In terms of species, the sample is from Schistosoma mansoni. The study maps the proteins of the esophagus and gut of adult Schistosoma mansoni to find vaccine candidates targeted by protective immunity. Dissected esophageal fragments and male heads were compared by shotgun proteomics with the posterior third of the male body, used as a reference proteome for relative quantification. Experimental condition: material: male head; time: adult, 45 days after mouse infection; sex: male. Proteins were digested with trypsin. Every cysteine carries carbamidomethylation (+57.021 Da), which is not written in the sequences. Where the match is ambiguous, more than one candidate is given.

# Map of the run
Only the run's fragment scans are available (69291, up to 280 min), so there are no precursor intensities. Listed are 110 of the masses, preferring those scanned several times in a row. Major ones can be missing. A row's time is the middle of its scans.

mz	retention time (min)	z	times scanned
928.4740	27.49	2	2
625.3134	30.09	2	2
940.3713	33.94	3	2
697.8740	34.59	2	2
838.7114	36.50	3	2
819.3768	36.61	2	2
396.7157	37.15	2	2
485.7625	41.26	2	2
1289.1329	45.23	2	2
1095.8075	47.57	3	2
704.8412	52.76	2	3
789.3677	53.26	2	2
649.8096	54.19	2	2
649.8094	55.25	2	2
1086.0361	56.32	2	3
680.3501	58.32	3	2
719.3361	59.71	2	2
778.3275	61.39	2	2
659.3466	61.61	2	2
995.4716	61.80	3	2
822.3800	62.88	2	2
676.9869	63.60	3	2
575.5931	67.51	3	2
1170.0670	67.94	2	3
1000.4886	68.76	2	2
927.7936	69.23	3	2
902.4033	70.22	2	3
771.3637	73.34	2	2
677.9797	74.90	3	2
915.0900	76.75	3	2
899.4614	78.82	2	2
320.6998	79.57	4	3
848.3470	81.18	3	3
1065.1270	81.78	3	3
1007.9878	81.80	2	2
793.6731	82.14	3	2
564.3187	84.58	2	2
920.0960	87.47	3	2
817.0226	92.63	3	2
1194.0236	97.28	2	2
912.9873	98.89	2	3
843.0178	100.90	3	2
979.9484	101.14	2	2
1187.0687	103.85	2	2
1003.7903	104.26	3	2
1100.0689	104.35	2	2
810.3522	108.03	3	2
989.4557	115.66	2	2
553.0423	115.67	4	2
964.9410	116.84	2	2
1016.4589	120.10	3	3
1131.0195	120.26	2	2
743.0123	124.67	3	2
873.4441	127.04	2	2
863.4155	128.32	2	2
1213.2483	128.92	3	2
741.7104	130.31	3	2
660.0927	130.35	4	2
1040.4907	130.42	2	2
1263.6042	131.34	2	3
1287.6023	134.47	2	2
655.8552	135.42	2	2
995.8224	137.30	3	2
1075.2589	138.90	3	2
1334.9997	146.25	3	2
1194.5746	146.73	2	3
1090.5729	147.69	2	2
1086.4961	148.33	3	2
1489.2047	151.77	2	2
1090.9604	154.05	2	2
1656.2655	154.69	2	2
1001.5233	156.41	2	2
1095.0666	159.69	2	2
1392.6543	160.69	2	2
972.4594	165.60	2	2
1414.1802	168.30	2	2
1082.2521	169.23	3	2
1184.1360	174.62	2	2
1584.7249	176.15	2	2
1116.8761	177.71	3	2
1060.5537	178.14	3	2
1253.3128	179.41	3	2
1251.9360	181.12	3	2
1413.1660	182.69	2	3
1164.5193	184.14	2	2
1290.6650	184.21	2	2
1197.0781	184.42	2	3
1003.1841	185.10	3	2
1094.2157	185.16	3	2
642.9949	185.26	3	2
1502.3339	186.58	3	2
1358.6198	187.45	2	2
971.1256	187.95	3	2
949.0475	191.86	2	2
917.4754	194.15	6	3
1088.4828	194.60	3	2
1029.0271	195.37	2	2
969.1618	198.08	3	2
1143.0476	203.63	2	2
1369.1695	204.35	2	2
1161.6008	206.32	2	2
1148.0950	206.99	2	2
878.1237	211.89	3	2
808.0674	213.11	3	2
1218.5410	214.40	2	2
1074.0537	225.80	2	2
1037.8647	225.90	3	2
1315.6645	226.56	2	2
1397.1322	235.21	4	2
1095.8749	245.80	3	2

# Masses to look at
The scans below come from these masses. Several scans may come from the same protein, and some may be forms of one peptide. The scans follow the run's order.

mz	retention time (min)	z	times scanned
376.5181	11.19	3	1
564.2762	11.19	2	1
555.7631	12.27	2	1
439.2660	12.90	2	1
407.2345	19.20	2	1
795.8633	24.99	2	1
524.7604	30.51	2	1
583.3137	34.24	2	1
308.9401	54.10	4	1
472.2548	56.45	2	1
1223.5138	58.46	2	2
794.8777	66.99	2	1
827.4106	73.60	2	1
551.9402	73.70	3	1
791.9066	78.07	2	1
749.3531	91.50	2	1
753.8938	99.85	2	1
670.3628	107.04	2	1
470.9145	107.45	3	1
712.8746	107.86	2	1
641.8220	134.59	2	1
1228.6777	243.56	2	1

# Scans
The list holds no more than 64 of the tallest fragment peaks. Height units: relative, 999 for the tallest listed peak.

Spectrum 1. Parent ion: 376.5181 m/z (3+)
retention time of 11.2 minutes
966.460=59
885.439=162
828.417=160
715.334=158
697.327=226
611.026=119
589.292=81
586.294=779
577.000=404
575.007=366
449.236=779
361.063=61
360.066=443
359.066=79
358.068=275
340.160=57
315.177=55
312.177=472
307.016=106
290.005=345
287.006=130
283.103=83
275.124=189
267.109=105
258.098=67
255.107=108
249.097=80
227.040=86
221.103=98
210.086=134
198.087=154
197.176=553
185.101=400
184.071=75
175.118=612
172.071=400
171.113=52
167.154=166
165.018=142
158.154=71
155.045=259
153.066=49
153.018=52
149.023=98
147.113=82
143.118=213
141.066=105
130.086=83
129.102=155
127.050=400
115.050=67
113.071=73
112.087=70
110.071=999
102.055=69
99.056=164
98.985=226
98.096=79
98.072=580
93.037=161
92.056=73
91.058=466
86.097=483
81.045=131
Ion assignments: 86.10 = imm(L/I) | 102.06 = imm(E) | 110.07 = imm(H) | 112.09 = imm(R-NH3) | 143.12 = int. GL-CO | 155.05 = b2-NH3 | 171.11 = int. GL | 172.07 = b2 | 175.12 = y1 | 249.10 = int. EH-H2O | 267.11 = int. EH | 275.12 = int. HH | 283.10 = b4-NH3 | 312.18 = y2 | 340.16 = b7++ | 449.24 = y3 | 586.29 = y4 | 697.33 = y5-H2O | 715.33 = y5 | 828.42 = y6 | 885.44 = y7
First choice: GNAGLEHHHR
Reliability: 99%
Source protein: Large ribosomal subunit protein uL15 (A0A5K4F6K1)

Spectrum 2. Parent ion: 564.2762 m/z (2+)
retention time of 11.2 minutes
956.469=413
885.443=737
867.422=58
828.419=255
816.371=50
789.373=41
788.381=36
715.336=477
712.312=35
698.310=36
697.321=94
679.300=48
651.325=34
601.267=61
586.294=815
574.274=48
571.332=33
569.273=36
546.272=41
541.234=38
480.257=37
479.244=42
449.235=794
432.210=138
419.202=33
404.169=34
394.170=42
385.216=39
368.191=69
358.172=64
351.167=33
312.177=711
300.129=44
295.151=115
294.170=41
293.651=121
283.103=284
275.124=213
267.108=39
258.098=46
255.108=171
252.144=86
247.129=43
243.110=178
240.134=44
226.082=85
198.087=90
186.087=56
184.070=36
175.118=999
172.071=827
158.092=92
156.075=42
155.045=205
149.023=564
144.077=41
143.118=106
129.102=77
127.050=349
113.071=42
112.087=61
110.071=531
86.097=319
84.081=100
The same neutral mass as scan 1, at another charge and at about the same time. The peaks in common include scan 1's b2, y1, y2, y3, y4, y5, y6 and y7.
Ion assignments: 86.10 = imm(L/I) | 110.07 = imm(H) | 112.09 = imm(R-NH3) | 144.08 = a2 | 155.05 = b2-NH3 | 158.09 = y1-NH3 | 172.07 = b2 | 175.12 = y1 | 186.09 = int. NA | 226.08 = b3-NH3 | 243.11 = b3 | 247.13 = int. HH-CO | 267.11 = int. EH | 275.12 = int. HH | 283.10 = b4-NH3 | 295.15 = y2-NH3 | 300.13 = b4 | 312.18 = y2 | 358.17 = y5++ | 404.17 = int. EHH | 432.21 = y3-NH3 | 449.24 = y3 | 569.27 = y4-NH3 | 586.29 = y4 | 697.32 = y5-H2O | 698.31 = y5-NH3 | 715.34 = y5 | 788.38 = a8 | 816.37 = b8 | 828.42 = y6 | 885.44 = y7
First choice: GNAGLEHHHR
Reliability: 99%
Source protein: Large ribosomal subunit protein uL15 (A0A5K4F6K1)

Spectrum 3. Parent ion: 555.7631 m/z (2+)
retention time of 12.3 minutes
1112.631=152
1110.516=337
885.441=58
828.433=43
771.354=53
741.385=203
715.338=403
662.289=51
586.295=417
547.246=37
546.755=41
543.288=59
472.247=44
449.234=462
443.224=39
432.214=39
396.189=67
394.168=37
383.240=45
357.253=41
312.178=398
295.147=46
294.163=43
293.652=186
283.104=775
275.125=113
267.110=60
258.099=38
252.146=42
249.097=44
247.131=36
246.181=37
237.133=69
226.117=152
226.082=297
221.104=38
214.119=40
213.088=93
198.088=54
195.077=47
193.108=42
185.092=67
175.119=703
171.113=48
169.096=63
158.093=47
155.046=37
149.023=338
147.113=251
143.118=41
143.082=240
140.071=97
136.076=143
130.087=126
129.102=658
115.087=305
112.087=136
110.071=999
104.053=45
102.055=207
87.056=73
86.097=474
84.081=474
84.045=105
Against scan 1, the neutral mass is about 17.02 Da lighter. Shared peaks include that scan's y1, y2, y3, y4, y5 and y7. Shifted by that mass: scan 1's b2 to 155.05.
Ion assignments: 84.05 = imm(E-H2O) | 86.10 = imm(L/I) | 102.06 = imm(E) | 110.07 = imm(H) | 112.09 = imm(R-NH3) | 143.12 = int. GL-CO | 155.05 = b2 | 158.09 = y1-NH3 | 171.11 = int. GL | 175.12 = y1 | 198.09 = a3 | 226.08 = b3 | 247.13 = int. HH-CO | 249.10 = int. EH-H2O | 267.11 = int. EH | 275.13 = int. HH | 283.10 = b4 | 295.15 = y2-NH3 | 312.18 = y2 | 396.19 = b5 | 432.21 = y3-NH3 | 443.22 = y7++ | 449.23 = y3 | 546.76 = p-H2O++ | 547.25 = p-NH3++ | 586.30 = y4 | 662.29 = b7 | 715.34 = y5 | 885.44 = y7 | 1110.52 = p
First choice: GN[-17.0265]AGLEHHHR
Reliability: 70%
Source protein: Large ribosomal subunit protein uL15 (A0A5K4F6K1), if the peptide is right

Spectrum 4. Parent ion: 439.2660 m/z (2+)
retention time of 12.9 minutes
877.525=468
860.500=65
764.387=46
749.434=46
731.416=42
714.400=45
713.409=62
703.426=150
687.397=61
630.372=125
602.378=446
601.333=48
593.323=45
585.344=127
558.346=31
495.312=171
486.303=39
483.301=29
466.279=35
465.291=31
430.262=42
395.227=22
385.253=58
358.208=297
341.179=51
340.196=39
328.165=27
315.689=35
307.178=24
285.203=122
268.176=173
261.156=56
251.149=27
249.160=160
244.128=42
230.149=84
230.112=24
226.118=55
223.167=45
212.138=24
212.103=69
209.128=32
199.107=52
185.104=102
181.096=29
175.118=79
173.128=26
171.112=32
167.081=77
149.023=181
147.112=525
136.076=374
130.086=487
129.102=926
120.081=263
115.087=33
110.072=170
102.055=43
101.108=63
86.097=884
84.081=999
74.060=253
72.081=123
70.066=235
Ion assignments: 70.07 = imm(P) | 74.06 = imm(T) | 84.08 = imm(K-NH3) | 101.11 = a1 | 120.08 = imm(F) | 129.10 = y1-H2O | 130.09 = y1-NH3 | 147.11 = y1 | 230.15 = y2-H2O | 268.18 = b2-NH3 | 285.20 = b2 | 307.18 = b5-NH3++ | 315.69 = b5++ | 395.23 = y3 | 430.26 = p-H2O++ | 465.29 = b4-H2O | 466.28 = b4-NH3 | 483.30 = b4 | 593.32 = y5 | 602.38 = a5 | 630.37 = b5 | 703.43 = a6 | 713.41 = b6-H2O | 714.40 = b6-NH3 | 731.42 = b6 | 749.43 = y6 | 877.53 = p
First choice: KRPTFTK
Reliability: 99%
Source protein: Uridylate-specific endoribonuclease (A0A5K4F6U3)

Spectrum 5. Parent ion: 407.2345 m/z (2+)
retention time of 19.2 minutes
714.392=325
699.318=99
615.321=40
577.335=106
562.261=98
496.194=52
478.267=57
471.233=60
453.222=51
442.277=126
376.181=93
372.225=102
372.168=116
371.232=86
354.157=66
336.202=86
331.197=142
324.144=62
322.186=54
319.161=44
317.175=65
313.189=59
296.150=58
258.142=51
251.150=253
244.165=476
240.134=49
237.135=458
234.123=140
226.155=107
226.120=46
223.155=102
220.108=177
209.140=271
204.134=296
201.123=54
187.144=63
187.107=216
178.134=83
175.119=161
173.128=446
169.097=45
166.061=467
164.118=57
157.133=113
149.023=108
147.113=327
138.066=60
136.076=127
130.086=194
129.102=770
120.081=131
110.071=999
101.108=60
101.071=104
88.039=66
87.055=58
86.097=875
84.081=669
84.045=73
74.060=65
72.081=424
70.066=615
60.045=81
Ion assignments: 60.05 = imm(S) | 70.07 = imm(P) | 72.08 = imm(V) | 84.08 = imm(K-NH3) | 101.11 = imm(K) | 110.07 = imm(H) | 120.08 = imm(F) | 129.10 = y1-H2O | 130.09 = y1-NH3 | 147.11 = y1 | 209.14 = a2 | 226.16 = y2-H2O | 237.14 = b2 | 244.17 = y2 | 313.19 = y3-H2O | 331.20 = y3 | 336.20 = b3 | 471.23 = int. HVFS | 478.27 = y4 | 577.34 = y5 | 714.39 = y6
First choice: VHVFSPK
Reliability: 99%
Source protein: Single-stranded DNA-binding protein (A0A3Q0KDA2)

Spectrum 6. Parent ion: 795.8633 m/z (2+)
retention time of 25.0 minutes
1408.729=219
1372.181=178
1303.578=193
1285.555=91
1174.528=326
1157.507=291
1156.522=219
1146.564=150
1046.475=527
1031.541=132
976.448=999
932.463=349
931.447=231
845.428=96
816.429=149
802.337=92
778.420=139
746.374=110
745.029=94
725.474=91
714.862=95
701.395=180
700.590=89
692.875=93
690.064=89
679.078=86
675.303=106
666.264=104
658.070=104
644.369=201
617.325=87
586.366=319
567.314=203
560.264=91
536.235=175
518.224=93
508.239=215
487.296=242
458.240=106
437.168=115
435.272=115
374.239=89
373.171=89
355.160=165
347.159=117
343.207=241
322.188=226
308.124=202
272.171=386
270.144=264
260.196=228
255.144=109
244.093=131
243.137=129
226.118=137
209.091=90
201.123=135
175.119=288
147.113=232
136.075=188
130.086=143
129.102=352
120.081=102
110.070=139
Ion assignments: 175.12 = y1 | 255.14 = y2-NH3 | 270.14 = b3-H2O | 272.17 = y2 | 487.30 = y4 | 586.37 = y5 | 701.40 = y6 | 816.43 = y7 | 931.45 = y8 | 1046.48 = y9 | 1156.52 = y10-H2O | 1157.51 = y10-NH3 | 1174.53 = y10 | 1285.56 = y11-H2O | 1303.58 = y11
First choice: SSLEQDDDDVSKPR
Reliability: 99%
Source protein: Neuroblast differentiation-associated protein AHNAK (A0A913KUR9)
Another precursor seems to contribute: TTNKDVSVENENLK, 2+, precursor 795.90. Ions: 147.11 = y1 | 260.20 = y2 | 374.24 = y3 | 560.26 = b5 | 617.33 = y5 | 932.46 = y8 | 1031.54 = y9 | 1146.56 = y10

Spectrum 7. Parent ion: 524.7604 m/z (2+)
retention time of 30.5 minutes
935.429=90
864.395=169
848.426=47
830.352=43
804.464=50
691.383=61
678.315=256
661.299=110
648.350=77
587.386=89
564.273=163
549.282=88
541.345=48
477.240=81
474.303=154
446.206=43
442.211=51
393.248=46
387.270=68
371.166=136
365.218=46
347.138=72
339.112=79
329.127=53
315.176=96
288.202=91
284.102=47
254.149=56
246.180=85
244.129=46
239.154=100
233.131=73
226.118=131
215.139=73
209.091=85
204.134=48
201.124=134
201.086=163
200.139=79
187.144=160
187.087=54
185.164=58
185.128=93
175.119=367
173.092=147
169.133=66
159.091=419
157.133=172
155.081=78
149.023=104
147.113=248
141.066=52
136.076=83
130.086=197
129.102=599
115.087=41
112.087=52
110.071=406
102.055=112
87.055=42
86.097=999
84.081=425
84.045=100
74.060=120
Ion assignments: 74.06 = imm(T) | 86.10 = imm(L/I) | 87.06 = imm(N) | 112.09 = imm(R-NH3) | 157.13 = a2 | 159.09 = imm(W) | 175.12 = y1 | 185.13 = b2 | 477.24 = y4 | 564.27 = y5 | 678.32 = y6 | 864.40 = y7 | 935.43 = y8
First choice: IAWNSTSNR
Reliability: 99%
Source protein: Single-stranded DNA-binding protein (A0A3Q0KDA2)

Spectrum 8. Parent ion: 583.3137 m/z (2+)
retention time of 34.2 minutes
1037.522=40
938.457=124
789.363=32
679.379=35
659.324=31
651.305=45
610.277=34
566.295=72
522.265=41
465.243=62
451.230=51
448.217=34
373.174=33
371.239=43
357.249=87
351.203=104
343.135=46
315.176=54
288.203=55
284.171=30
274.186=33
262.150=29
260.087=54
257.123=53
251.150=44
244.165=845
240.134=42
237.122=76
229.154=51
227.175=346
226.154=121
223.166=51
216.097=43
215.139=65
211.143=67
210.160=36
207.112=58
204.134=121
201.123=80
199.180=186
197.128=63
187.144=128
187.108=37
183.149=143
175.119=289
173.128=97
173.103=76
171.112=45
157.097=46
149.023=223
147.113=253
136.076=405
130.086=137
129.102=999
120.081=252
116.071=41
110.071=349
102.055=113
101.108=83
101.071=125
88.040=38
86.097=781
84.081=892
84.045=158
Ion assignments: 84.08 = imm(K-NH3) | 86.10 = imm(L/I) | 88.04 = imm(D) | 101.11 = a1 | 120.08 = imm(F) | 129.10 = y1-H2O | 130.09 = y1-NH3 | 147.11 = y1 | 187.11 = y2-NH3 | 204.13 = y2 | 210.16 = b2-H2O | 211.14 = b2-NH3 | 260.09 = int. SGD | 351.20 = y3 | 373.17 = int. SGDI | 448.22 = y4-NH3 | 465.24 = y4 | 566.30 = y5 | 679.38 = y6 | 938.46 = y9 | 1037.52 = y10
First choice: KVSGDITNFGK
Reliability: 99%
Source protein: Uridylate-specific endoribonuclease (A0A5K4F6U3)

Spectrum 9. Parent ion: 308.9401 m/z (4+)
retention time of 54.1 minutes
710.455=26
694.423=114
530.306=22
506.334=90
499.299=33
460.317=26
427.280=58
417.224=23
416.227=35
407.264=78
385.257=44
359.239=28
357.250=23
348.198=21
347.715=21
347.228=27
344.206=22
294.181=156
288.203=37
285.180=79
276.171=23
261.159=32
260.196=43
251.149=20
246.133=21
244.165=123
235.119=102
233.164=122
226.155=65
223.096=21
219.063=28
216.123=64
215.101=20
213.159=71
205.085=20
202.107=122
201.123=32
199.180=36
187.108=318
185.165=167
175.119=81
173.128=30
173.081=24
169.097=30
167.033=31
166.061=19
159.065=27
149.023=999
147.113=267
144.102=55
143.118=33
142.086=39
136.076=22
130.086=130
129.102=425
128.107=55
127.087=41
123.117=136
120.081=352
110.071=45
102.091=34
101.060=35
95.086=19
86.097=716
Ion assignments: 86.10 = imm(L/I) | 110.07 = imm(H) | 129.10 = y1-H2O | 130.09 = y1-NH3 | 147.11 = y1 | 187.11 = a2 | 215.10 = b2 | 260.20 = y2 | 261.16 = b5-H2O++ | 347.23 = y3 | 347.72 = y6++ | 694.42 = y6
First choice: VDVPKPHISIK
Reliability: 99%
Source protein: Neuroblast differentiation-associated protein AHNAK (A0A913KUR9)

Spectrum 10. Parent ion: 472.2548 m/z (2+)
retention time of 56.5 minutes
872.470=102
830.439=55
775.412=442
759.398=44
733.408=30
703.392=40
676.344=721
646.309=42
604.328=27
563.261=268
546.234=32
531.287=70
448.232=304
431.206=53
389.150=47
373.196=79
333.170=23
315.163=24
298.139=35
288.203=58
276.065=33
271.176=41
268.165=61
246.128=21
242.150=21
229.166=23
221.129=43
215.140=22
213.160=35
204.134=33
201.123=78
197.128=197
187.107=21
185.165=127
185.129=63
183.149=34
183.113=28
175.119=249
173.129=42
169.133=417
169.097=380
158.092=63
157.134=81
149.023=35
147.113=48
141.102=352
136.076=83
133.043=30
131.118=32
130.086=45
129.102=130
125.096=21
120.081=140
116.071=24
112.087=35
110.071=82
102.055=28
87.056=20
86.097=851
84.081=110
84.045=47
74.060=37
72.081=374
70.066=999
Ion assignments: 70.07 = imm(P) | 72.08 = imm(V) | 86.10 = imm(L/I) | 112.09 = imm(R-NH3) | 133.04 = imm(C(cam)) | 141.10 = a2 | 158.09 = y1-NH3 | 169.10 = b2 | 169.13 = int. PV-CO | 175.12 = y1 | 185.17 = int. VI-CO | 197.13 = int. PV | 213.16 = int. VI | 268.17 = b3 | 271.18 = y2-NH3 | 276.07 = int. DC | 288.20 = y2 | 389.15 = int. IDC | 431.21 = y3-NH3 | 448.23 = y3 | 546.23 = y4-NH3 | 563.26 = y4 | 676.34 = y5 | 775.41 = y6 | 872.47 = y7
First choice: APVIDCLR
Reliability: 99%
Source protein: Large ribosomal subunit protein uL15 (A0A5K4F6K1)

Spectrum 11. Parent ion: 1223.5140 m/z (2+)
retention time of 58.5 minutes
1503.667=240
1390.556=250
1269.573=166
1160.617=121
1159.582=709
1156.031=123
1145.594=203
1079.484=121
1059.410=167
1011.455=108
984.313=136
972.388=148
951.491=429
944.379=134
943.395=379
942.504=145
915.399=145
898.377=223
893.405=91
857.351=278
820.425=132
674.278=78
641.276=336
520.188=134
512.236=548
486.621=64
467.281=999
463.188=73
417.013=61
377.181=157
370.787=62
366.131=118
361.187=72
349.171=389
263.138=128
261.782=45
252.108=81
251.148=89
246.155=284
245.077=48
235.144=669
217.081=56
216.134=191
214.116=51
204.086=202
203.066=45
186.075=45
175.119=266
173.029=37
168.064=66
Ion assignments: 216.13 = y2-H2O | 235.14 = a2 | 263.14 = b2 | 349.17 = y3 | 366.13 = int. YDS | 377.18 = b3 | 512.24 = y4 | 641.28 = y5 | 674.28 = b6-H2O | 857.35 = y7 | 915.40 = a8 | 943.40 = b8 | 972.39 = y8 | 1059.41 = y9 | 1390.56 = y12
First choice: YVNAEDNHLTETSDTDEYDSK
Reliability: 99%
Source protein: Single-stranded DNA-binding protein (A0A3Q0KDA2)

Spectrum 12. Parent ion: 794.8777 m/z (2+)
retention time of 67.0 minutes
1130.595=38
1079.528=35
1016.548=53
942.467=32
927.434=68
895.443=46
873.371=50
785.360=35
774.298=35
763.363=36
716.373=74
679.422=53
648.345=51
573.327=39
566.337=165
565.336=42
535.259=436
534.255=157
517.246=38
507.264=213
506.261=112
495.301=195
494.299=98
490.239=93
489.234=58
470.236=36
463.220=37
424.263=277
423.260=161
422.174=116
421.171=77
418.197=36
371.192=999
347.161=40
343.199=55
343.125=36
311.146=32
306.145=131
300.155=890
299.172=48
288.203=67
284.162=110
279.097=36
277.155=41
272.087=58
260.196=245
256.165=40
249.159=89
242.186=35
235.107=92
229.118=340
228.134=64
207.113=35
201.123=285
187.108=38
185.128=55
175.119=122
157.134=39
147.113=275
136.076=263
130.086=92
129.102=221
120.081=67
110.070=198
Ion assignments: 110.07 = imm(H) | 120.08 = imm(F) | 129.10 = y1-H2O | 130.09 = y1-NH3 | 147.11 = y1 | 272.09 = b3-H2O | 343.13 = b4-H2O | 470.24 = y4 | 716.37 = y6 | 774.30 = b7 | 873.37 = b8
First choice: DSSAFEHVFVGEHK
Reliability: 90%
Source protein: Uridylate-specific endoribonuclease (A0A5K4F6U3)

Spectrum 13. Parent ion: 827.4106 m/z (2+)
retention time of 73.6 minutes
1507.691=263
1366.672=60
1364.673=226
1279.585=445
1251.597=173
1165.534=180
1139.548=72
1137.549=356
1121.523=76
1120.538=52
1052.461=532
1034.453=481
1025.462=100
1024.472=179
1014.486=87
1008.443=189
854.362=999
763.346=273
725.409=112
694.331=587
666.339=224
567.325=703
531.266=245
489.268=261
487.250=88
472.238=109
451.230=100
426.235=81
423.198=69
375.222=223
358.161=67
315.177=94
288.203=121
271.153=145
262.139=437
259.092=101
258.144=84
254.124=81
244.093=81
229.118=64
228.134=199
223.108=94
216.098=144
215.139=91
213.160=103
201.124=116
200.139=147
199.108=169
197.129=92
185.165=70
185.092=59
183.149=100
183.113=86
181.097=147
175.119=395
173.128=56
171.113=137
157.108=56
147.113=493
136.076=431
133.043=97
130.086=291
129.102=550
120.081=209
Ion assignments: 129.10 = y1-H2O | 130.09 = y1-NH3 | 133.04 = imm(C(cam)) | 136.08 = imm(Y) | 147.11 = y1 | 171.11 = int. PT-CO | 181.10 = int. PT-H2O | 197.13 = int. TI-H2O | 199.11 = int. PT | 200.14 = int. IN-CO | 201.12 = int. LD-CO | 215.14 = int. TI | 228.13 = int. IN | 229.12 = int. LD | 254.12 = b2-NH3 | 262.14 = y2 | 271.15 = b2 | 375.22 = y3 | 426.24 = int. PTIN | 472.24 = y4-NH3 | 489.27 = y4 | 531.27 = b4 | 666.34 = a5 | 694.33 = b5 | 854.36 = b6 | 1024.47 = a8 | 1034.45 = b8-H2O | 1052.46 = b8 | 1137.55 = a9 | 1165.53 = b9 | 1251.60 = a10 | 1279.59 = b10 | 1507.69 = b12
First choice: RNPYYCPTINLDK
Reliability: 90%
Source protein: Large ribosomal subunit protein uL15 (A0A5K4F6K1)

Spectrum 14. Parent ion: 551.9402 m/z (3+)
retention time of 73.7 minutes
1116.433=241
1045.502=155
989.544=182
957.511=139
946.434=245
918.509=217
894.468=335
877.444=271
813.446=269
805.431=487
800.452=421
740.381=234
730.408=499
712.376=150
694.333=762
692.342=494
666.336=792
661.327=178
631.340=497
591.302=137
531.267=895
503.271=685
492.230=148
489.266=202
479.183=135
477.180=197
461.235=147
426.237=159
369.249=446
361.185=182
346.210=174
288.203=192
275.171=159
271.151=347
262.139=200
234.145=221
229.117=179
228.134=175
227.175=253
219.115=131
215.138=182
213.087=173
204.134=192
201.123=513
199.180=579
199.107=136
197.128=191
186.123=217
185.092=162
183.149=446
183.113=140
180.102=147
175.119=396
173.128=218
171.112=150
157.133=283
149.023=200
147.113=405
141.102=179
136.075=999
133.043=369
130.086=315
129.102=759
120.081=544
Same neutral mass as scan 13, in a different charge state and at about the same time. The peaks in common include scan 13's b2, b4, b5, y1, y2 and y4.
Ion assignments: 129.10 = y1-H2O | 130.09 = y1-NH3 | 133.04 = imm(C(cam)) | 136.08 = imm(Y) | 147.11 = y1 | 262.14 = y2 | 271.15 = b2 | 426.24 = int. PTIN | 489.27 = y4 | 503.27 = a4 | 531.27 = b4 | 666.34 = a5 | 694.33 = b5 | 800.45 = y7
First choice: RNPYYCPTINLDK
Reliability: 99%
Source protein: Large ribosomal subunit protein uL15 (A0A5K4F6K1)

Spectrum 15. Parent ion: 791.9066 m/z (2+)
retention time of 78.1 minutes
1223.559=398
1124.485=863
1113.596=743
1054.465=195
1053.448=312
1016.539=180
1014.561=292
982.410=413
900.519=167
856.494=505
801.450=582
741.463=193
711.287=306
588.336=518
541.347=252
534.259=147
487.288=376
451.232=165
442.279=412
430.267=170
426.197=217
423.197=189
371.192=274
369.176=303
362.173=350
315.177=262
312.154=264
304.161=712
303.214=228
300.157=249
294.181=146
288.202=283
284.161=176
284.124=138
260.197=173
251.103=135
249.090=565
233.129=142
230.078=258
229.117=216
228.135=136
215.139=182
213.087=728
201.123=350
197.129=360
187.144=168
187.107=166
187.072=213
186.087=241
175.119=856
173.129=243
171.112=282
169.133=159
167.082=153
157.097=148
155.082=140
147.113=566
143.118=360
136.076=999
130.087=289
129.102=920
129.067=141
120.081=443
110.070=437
Ion assignments: 129.10 = y1-H2O | 130.09 = y1-NH3 | 147.11 = y1 | 187.07 = b2 | 430.27 = y4 | 487.29 = y5 | 588.34 = y6 | 801.45 = y8 | 900.52 = y9 | 1014.56 = y10
First choice: ADAPDVNVNVTGPSVK
Reliability: 99%
Source protein: Neuroblast differentiation-associated protein AHNAK (A0A913KUR9)

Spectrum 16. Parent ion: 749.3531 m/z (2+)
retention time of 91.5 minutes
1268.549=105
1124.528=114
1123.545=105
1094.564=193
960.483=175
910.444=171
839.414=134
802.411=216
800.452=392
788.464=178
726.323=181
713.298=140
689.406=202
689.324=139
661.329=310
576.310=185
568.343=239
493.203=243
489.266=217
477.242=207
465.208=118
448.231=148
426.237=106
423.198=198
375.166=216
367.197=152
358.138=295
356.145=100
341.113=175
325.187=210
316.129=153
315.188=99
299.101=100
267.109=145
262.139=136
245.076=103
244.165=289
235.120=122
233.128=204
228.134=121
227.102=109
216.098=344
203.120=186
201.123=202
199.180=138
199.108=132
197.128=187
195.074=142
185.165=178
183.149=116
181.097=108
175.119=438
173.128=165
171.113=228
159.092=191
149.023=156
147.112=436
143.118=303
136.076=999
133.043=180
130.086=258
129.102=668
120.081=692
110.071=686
Compared with scan 14, this peptide measures about 156.11 Da lighter. Recurring here: scan 14's y1, y2, y4 and y7. Shifted by that mass: that scan's b4 to 375.17 (b3 here).
Ion assignments: 129.10 = y1-H2O | 130.09 = y1-NH3 | 133.04 = imm(C(cam)) | 136.08 = imm(Y) | 147.11 = y1 | 195.07 = b2-NH3 | 262.14 = y2 | 358.14 = b3-NH3 | 375.17 = b3 | 426.24 = int. PTIN | 489.27 = y4 | 800.45 = y7 | 960.48 = y8 | 1123.55 = y9
First choice: NPYYCPTINLDK
Reliability: 99%
Source protein: Large ribosomal subunit protein uL15 (A0A5K4F6K1)

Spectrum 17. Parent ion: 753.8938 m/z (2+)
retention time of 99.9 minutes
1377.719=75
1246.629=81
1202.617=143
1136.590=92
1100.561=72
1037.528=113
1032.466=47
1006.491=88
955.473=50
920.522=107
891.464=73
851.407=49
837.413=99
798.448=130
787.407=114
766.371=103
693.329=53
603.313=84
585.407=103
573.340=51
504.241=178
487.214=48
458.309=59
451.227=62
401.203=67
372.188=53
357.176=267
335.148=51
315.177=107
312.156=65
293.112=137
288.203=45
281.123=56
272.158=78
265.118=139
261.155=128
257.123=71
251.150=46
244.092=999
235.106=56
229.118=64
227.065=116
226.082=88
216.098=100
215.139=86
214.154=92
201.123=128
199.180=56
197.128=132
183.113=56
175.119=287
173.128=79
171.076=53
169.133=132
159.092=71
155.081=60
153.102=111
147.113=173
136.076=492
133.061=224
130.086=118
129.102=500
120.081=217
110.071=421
Ion assignments: 129.10 = y1-H2O | 130.09 = y1-NH3 | 136.08 = imm(Y) | 147.11 = y1 | 216.10 = a2 | 226.08 = b2-H2O | 227.07 = b2-NH3 | 244.09 = b2 | 261.16 = y2 | 272.16 = int. TVA | 357.18 = b3 | 372.19 = y3-H2O | 487.21 = y4-NH3 | 504.24 = y4 | 603.31 = y5 | 766.37 = y6 | 837.41 = y7 | 1037.53 = y9 | 1100.56 = b10-NH3 | 1246.63 = b11
First choice: DQLITVAYVNENK
Reliability: 99%
Source protein: Uridylate-specific endoribonuclease (A0A5K4F6U3)

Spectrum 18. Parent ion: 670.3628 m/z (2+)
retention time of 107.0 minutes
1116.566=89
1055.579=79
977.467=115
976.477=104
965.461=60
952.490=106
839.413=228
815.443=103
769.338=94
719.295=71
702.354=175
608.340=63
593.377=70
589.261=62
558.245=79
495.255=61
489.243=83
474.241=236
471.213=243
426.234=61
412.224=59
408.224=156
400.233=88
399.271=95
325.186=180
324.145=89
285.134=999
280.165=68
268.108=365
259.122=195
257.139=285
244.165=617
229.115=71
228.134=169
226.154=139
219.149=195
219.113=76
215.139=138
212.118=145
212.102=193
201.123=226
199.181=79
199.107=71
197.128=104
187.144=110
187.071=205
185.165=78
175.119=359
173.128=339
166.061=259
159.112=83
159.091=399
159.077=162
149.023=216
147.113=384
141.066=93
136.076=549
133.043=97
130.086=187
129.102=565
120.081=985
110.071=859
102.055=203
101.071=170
Ion assignments: 110.07 = imm(H) | 120.08 = imm(F) | 129.10 = y1-H2O | 130.09 = y1-NH3 | 147.11 = y1 | 159.09 = imm(W) | 226.15 = y2-H2O | 244.17 = y2 | 257.14 = a2 | 285.13 = b2 | 325.19 = int. PNI | 426.23 = int. PNIT | 471.21 = b3 | 558.25 = b4 | 769.34 = b6 | 965.46 = b8-H2O | 1055.58 = y9
First choice: FHWSPNITLPK
Reliability: 99%
Source protein: Neuroblast differentiation-associated protein AHNAK (A0A913KUR9)

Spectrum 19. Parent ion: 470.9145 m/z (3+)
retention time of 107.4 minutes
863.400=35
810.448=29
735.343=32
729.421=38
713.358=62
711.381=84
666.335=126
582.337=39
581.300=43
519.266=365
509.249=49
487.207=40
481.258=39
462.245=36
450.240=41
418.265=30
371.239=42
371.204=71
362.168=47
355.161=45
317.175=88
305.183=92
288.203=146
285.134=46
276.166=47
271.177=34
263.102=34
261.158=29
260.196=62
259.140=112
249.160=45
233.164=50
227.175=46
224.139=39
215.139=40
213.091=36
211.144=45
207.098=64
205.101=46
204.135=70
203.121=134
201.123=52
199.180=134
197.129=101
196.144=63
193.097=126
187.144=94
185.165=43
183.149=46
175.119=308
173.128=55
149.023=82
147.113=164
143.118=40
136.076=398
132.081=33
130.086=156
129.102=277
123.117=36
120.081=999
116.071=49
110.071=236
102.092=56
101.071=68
Ion assignments: 101.07 = imm(Q) | 120.08 = imm(F) | 175.12 = y1 | 259.14 = y2-NH3 | 276.17 = y2 | 371.20 = b3 | 462.25 = y3 | 519.27 = y4 | 581.30 = b5-NH3 | 666.34 = y5
First choice: KNQLNFFGWTR
Reliability: 99%
Source protein: Uridylate-specific endoribonuclease (A0A5K4F6U3)

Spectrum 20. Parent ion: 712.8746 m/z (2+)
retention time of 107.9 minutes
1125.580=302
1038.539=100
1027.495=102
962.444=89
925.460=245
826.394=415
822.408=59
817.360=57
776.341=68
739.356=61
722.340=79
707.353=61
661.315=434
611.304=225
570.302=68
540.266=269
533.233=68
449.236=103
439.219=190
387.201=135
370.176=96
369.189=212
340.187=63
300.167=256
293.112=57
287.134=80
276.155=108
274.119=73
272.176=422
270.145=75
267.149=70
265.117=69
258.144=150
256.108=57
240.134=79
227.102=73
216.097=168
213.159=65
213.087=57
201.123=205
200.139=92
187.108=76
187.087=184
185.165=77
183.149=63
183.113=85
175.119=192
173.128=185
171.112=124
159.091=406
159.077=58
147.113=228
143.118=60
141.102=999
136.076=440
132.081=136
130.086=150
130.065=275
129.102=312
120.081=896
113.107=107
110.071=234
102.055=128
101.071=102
Ion assignments: 101.07 = imm(Q) | 102.06 = imm(E) | 129.10 = y1-H2O | 130.09 = y1-NH3 | 136.08 = imm(Y) | 147.11 = y1 | 159.09 = imm(W) | 258.14 = y2-H2O | 272.18 = a2 | 276.16 = y2 | 287.13 = int. SQA | 300.17 = b2 | 369.19 = b3-H2O | 387.20 = b3 | 439.22 = y3 | 540.27 = y4 | 611.30 = y5 | 722.34 = y6-NH3 | 739.36 = y6 | 826.39 = y7 | 925.46 = y8 | 1038.54 = y9 | 1125.58 = y10
First choice: IWSLVSQATYEK
Reliability: 99%
Source protein: Large ribosomal subunit protein uL15 (A0A5K4F6K1)
Another precursor seems to contribute: IGFFSVDPDTNSK, 2+, precursor 713.85. Ions: 171.11 = b2 | 449.24 = y4 | 661.32 = y6 | 776.34 = y7 | 962.44 = y9

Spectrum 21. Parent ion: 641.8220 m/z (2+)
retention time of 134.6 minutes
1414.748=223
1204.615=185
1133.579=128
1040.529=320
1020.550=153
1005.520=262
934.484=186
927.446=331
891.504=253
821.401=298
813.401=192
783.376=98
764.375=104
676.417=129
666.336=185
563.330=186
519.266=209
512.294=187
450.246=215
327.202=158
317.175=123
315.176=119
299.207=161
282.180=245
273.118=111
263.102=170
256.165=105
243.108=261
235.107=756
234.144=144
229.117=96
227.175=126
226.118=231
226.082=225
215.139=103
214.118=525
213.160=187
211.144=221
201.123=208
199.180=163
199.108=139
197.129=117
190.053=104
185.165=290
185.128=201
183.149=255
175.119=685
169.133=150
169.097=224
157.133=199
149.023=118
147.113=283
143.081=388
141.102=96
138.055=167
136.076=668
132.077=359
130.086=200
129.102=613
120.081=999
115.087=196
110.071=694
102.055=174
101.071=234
Compared with scan 19, this peptide measures about 128.09 Da lighter. Recurring here: that scan's y1, y4 and y5. Shifted by that mass: scan 19's b3 to 243.11 (b2 here).
Ion assignments: 101.07 = imm(Q) | 120.08 = imm(F) | 175.12 = y1 | 226.08 = b2-NH3 | 243.11 = b2 | 519.27 = y4 | 666.34 = y5 | 764.38 = b6 | 813.40 = y6 | 821.40 = b7 | 927.45 = y7 | 1040.53 = y8
First choice: NQLNFFGWTR
Reliability: 99%
Source protein: Uridylate-specific endoribonuclease (A0A5K4F6U3)

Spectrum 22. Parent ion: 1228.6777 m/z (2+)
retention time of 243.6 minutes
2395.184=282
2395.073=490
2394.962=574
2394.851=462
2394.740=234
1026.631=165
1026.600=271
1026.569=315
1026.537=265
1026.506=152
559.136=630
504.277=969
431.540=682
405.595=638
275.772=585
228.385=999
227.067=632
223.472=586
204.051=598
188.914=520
Ion assignments: no ion series assigned
First choice: none found

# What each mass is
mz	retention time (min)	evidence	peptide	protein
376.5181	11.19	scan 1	GNAGLEHHHR	Large ribosomal subunit protein uL15 (A0A5K4F6K1)
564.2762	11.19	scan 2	GNAGLEHHHR	Large ribosomal subunit protein uL15 (A0A5K4F6K1)
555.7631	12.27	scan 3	GN[-17.0265]AGLEHHHR (uncertain)	Large ribosomal subunit protein uL15 (A0A5K4F6K1), if the peptide is right
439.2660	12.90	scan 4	KRPTFTK	Uridylate-specific endoribonuclease (A0A5K4F6U3)
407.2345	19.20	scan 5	VHVFSPK	Single-stranded DNA-binding protein (A0A3Q0KDA2)
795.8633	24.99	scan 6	SSLEQDDDDVSKPR	Neuroblast differentiation-associated protein AHNAK (A0A913KUR9)
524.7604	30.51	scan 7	IAWNSTSNR	Single-stranded DNA-binding protein (A0A3Q0KDA2)
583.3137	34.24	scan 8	KVSGDITNFGK	Uridylate-specific endoribonuclease (A0A5K4F6U3)
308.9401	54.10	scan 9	VDVPKPHISIK	Neuroblast differentiation-associated protein AHNAK (A0A913KUR9)
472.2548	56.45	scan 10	APVIDCLR	Large ribosomal subunit protein uL15 (A0A5K4F6K1)
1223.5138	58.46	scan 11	YVNAEDNHLTETSDTDEYDSK	Single-stranded DNA-binding protein (A0A3Q0KDA2)
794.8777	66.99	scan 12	DSSAFEHVFVGEHK	Uridylate-specific endoribonuclease (A0A5K4F6U3)
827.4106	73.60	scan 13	RNPYYCPTINLDK	Large ribosomal subunit protein uL15 (A0A5K4F6K1)
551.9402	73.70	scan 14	RNPYYCPTINLDK	Large ribosomal subunit protein uL15 (A0A5K4F6K1)
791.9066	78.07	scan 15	ADAPDVNVNVTGPSVK	Neuroblast differentiation-associated protein AHNAK (A0A913KUR9)
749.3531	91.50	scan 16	NPYYCPTINLDK	Large ribosomal subunit protein uL15 (A0A5K4F6K1)
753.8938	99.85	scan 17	DQLITVAYVNENK	Uridylate-specific endoribonuclease (A0A5K4F6U3)
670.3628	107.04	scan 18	FHWSPNITLPK	Neuroblast differentiation-associated protein AHNAK (A0A913KUR9)
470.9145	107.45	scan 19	KNQLNFFGWTR	Uridylate-specific endoribonuclease (A0A5K4F6U3)
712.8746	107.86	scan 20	IWSLVSQATYEK	Large ribosomal subunit protein uL15 (A0A5K4F6K1)
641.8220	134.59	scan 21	NQLNFFGWTR	Uridylate-specific endoribonuclease (A0A5K4F6U3)
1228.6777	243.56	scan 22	no label	-

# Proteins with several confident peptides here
- Scans 1, 2, 10, 13, 14, 16 and 20: 5 peptides of Large ribosomal subunit protein uL15 (A0A5K4F6K1). These scans cover residues 34-43, 66-90 and 99-106 of its 149 residues. Scan 3 may belong here too.
- Scans 4, 8, 12, 17, 19 and 21: 6 peptides of Uridylate-specific endoribonuclease (A0A5K4F6U3). These scans cover residues 90-96, 147-157, 174-187, 206-216 and 221-233 of its 293 residues.
- Scans 5, 7 and 11: 3 peptides of Single-stranded DNA-binding protein (A0A3Q0KDA2). These scans cover residues 90-110 and 113-128 of its 192 residues.
- Scans 6, 9, 15 and 18: 4 peptides of Neuroblast differentiation-associated protein AHNAK (A0A913KUR9). These scans cover residues 494-504, 518-533, 637-647 and 1376-1389 of its 1408 residues.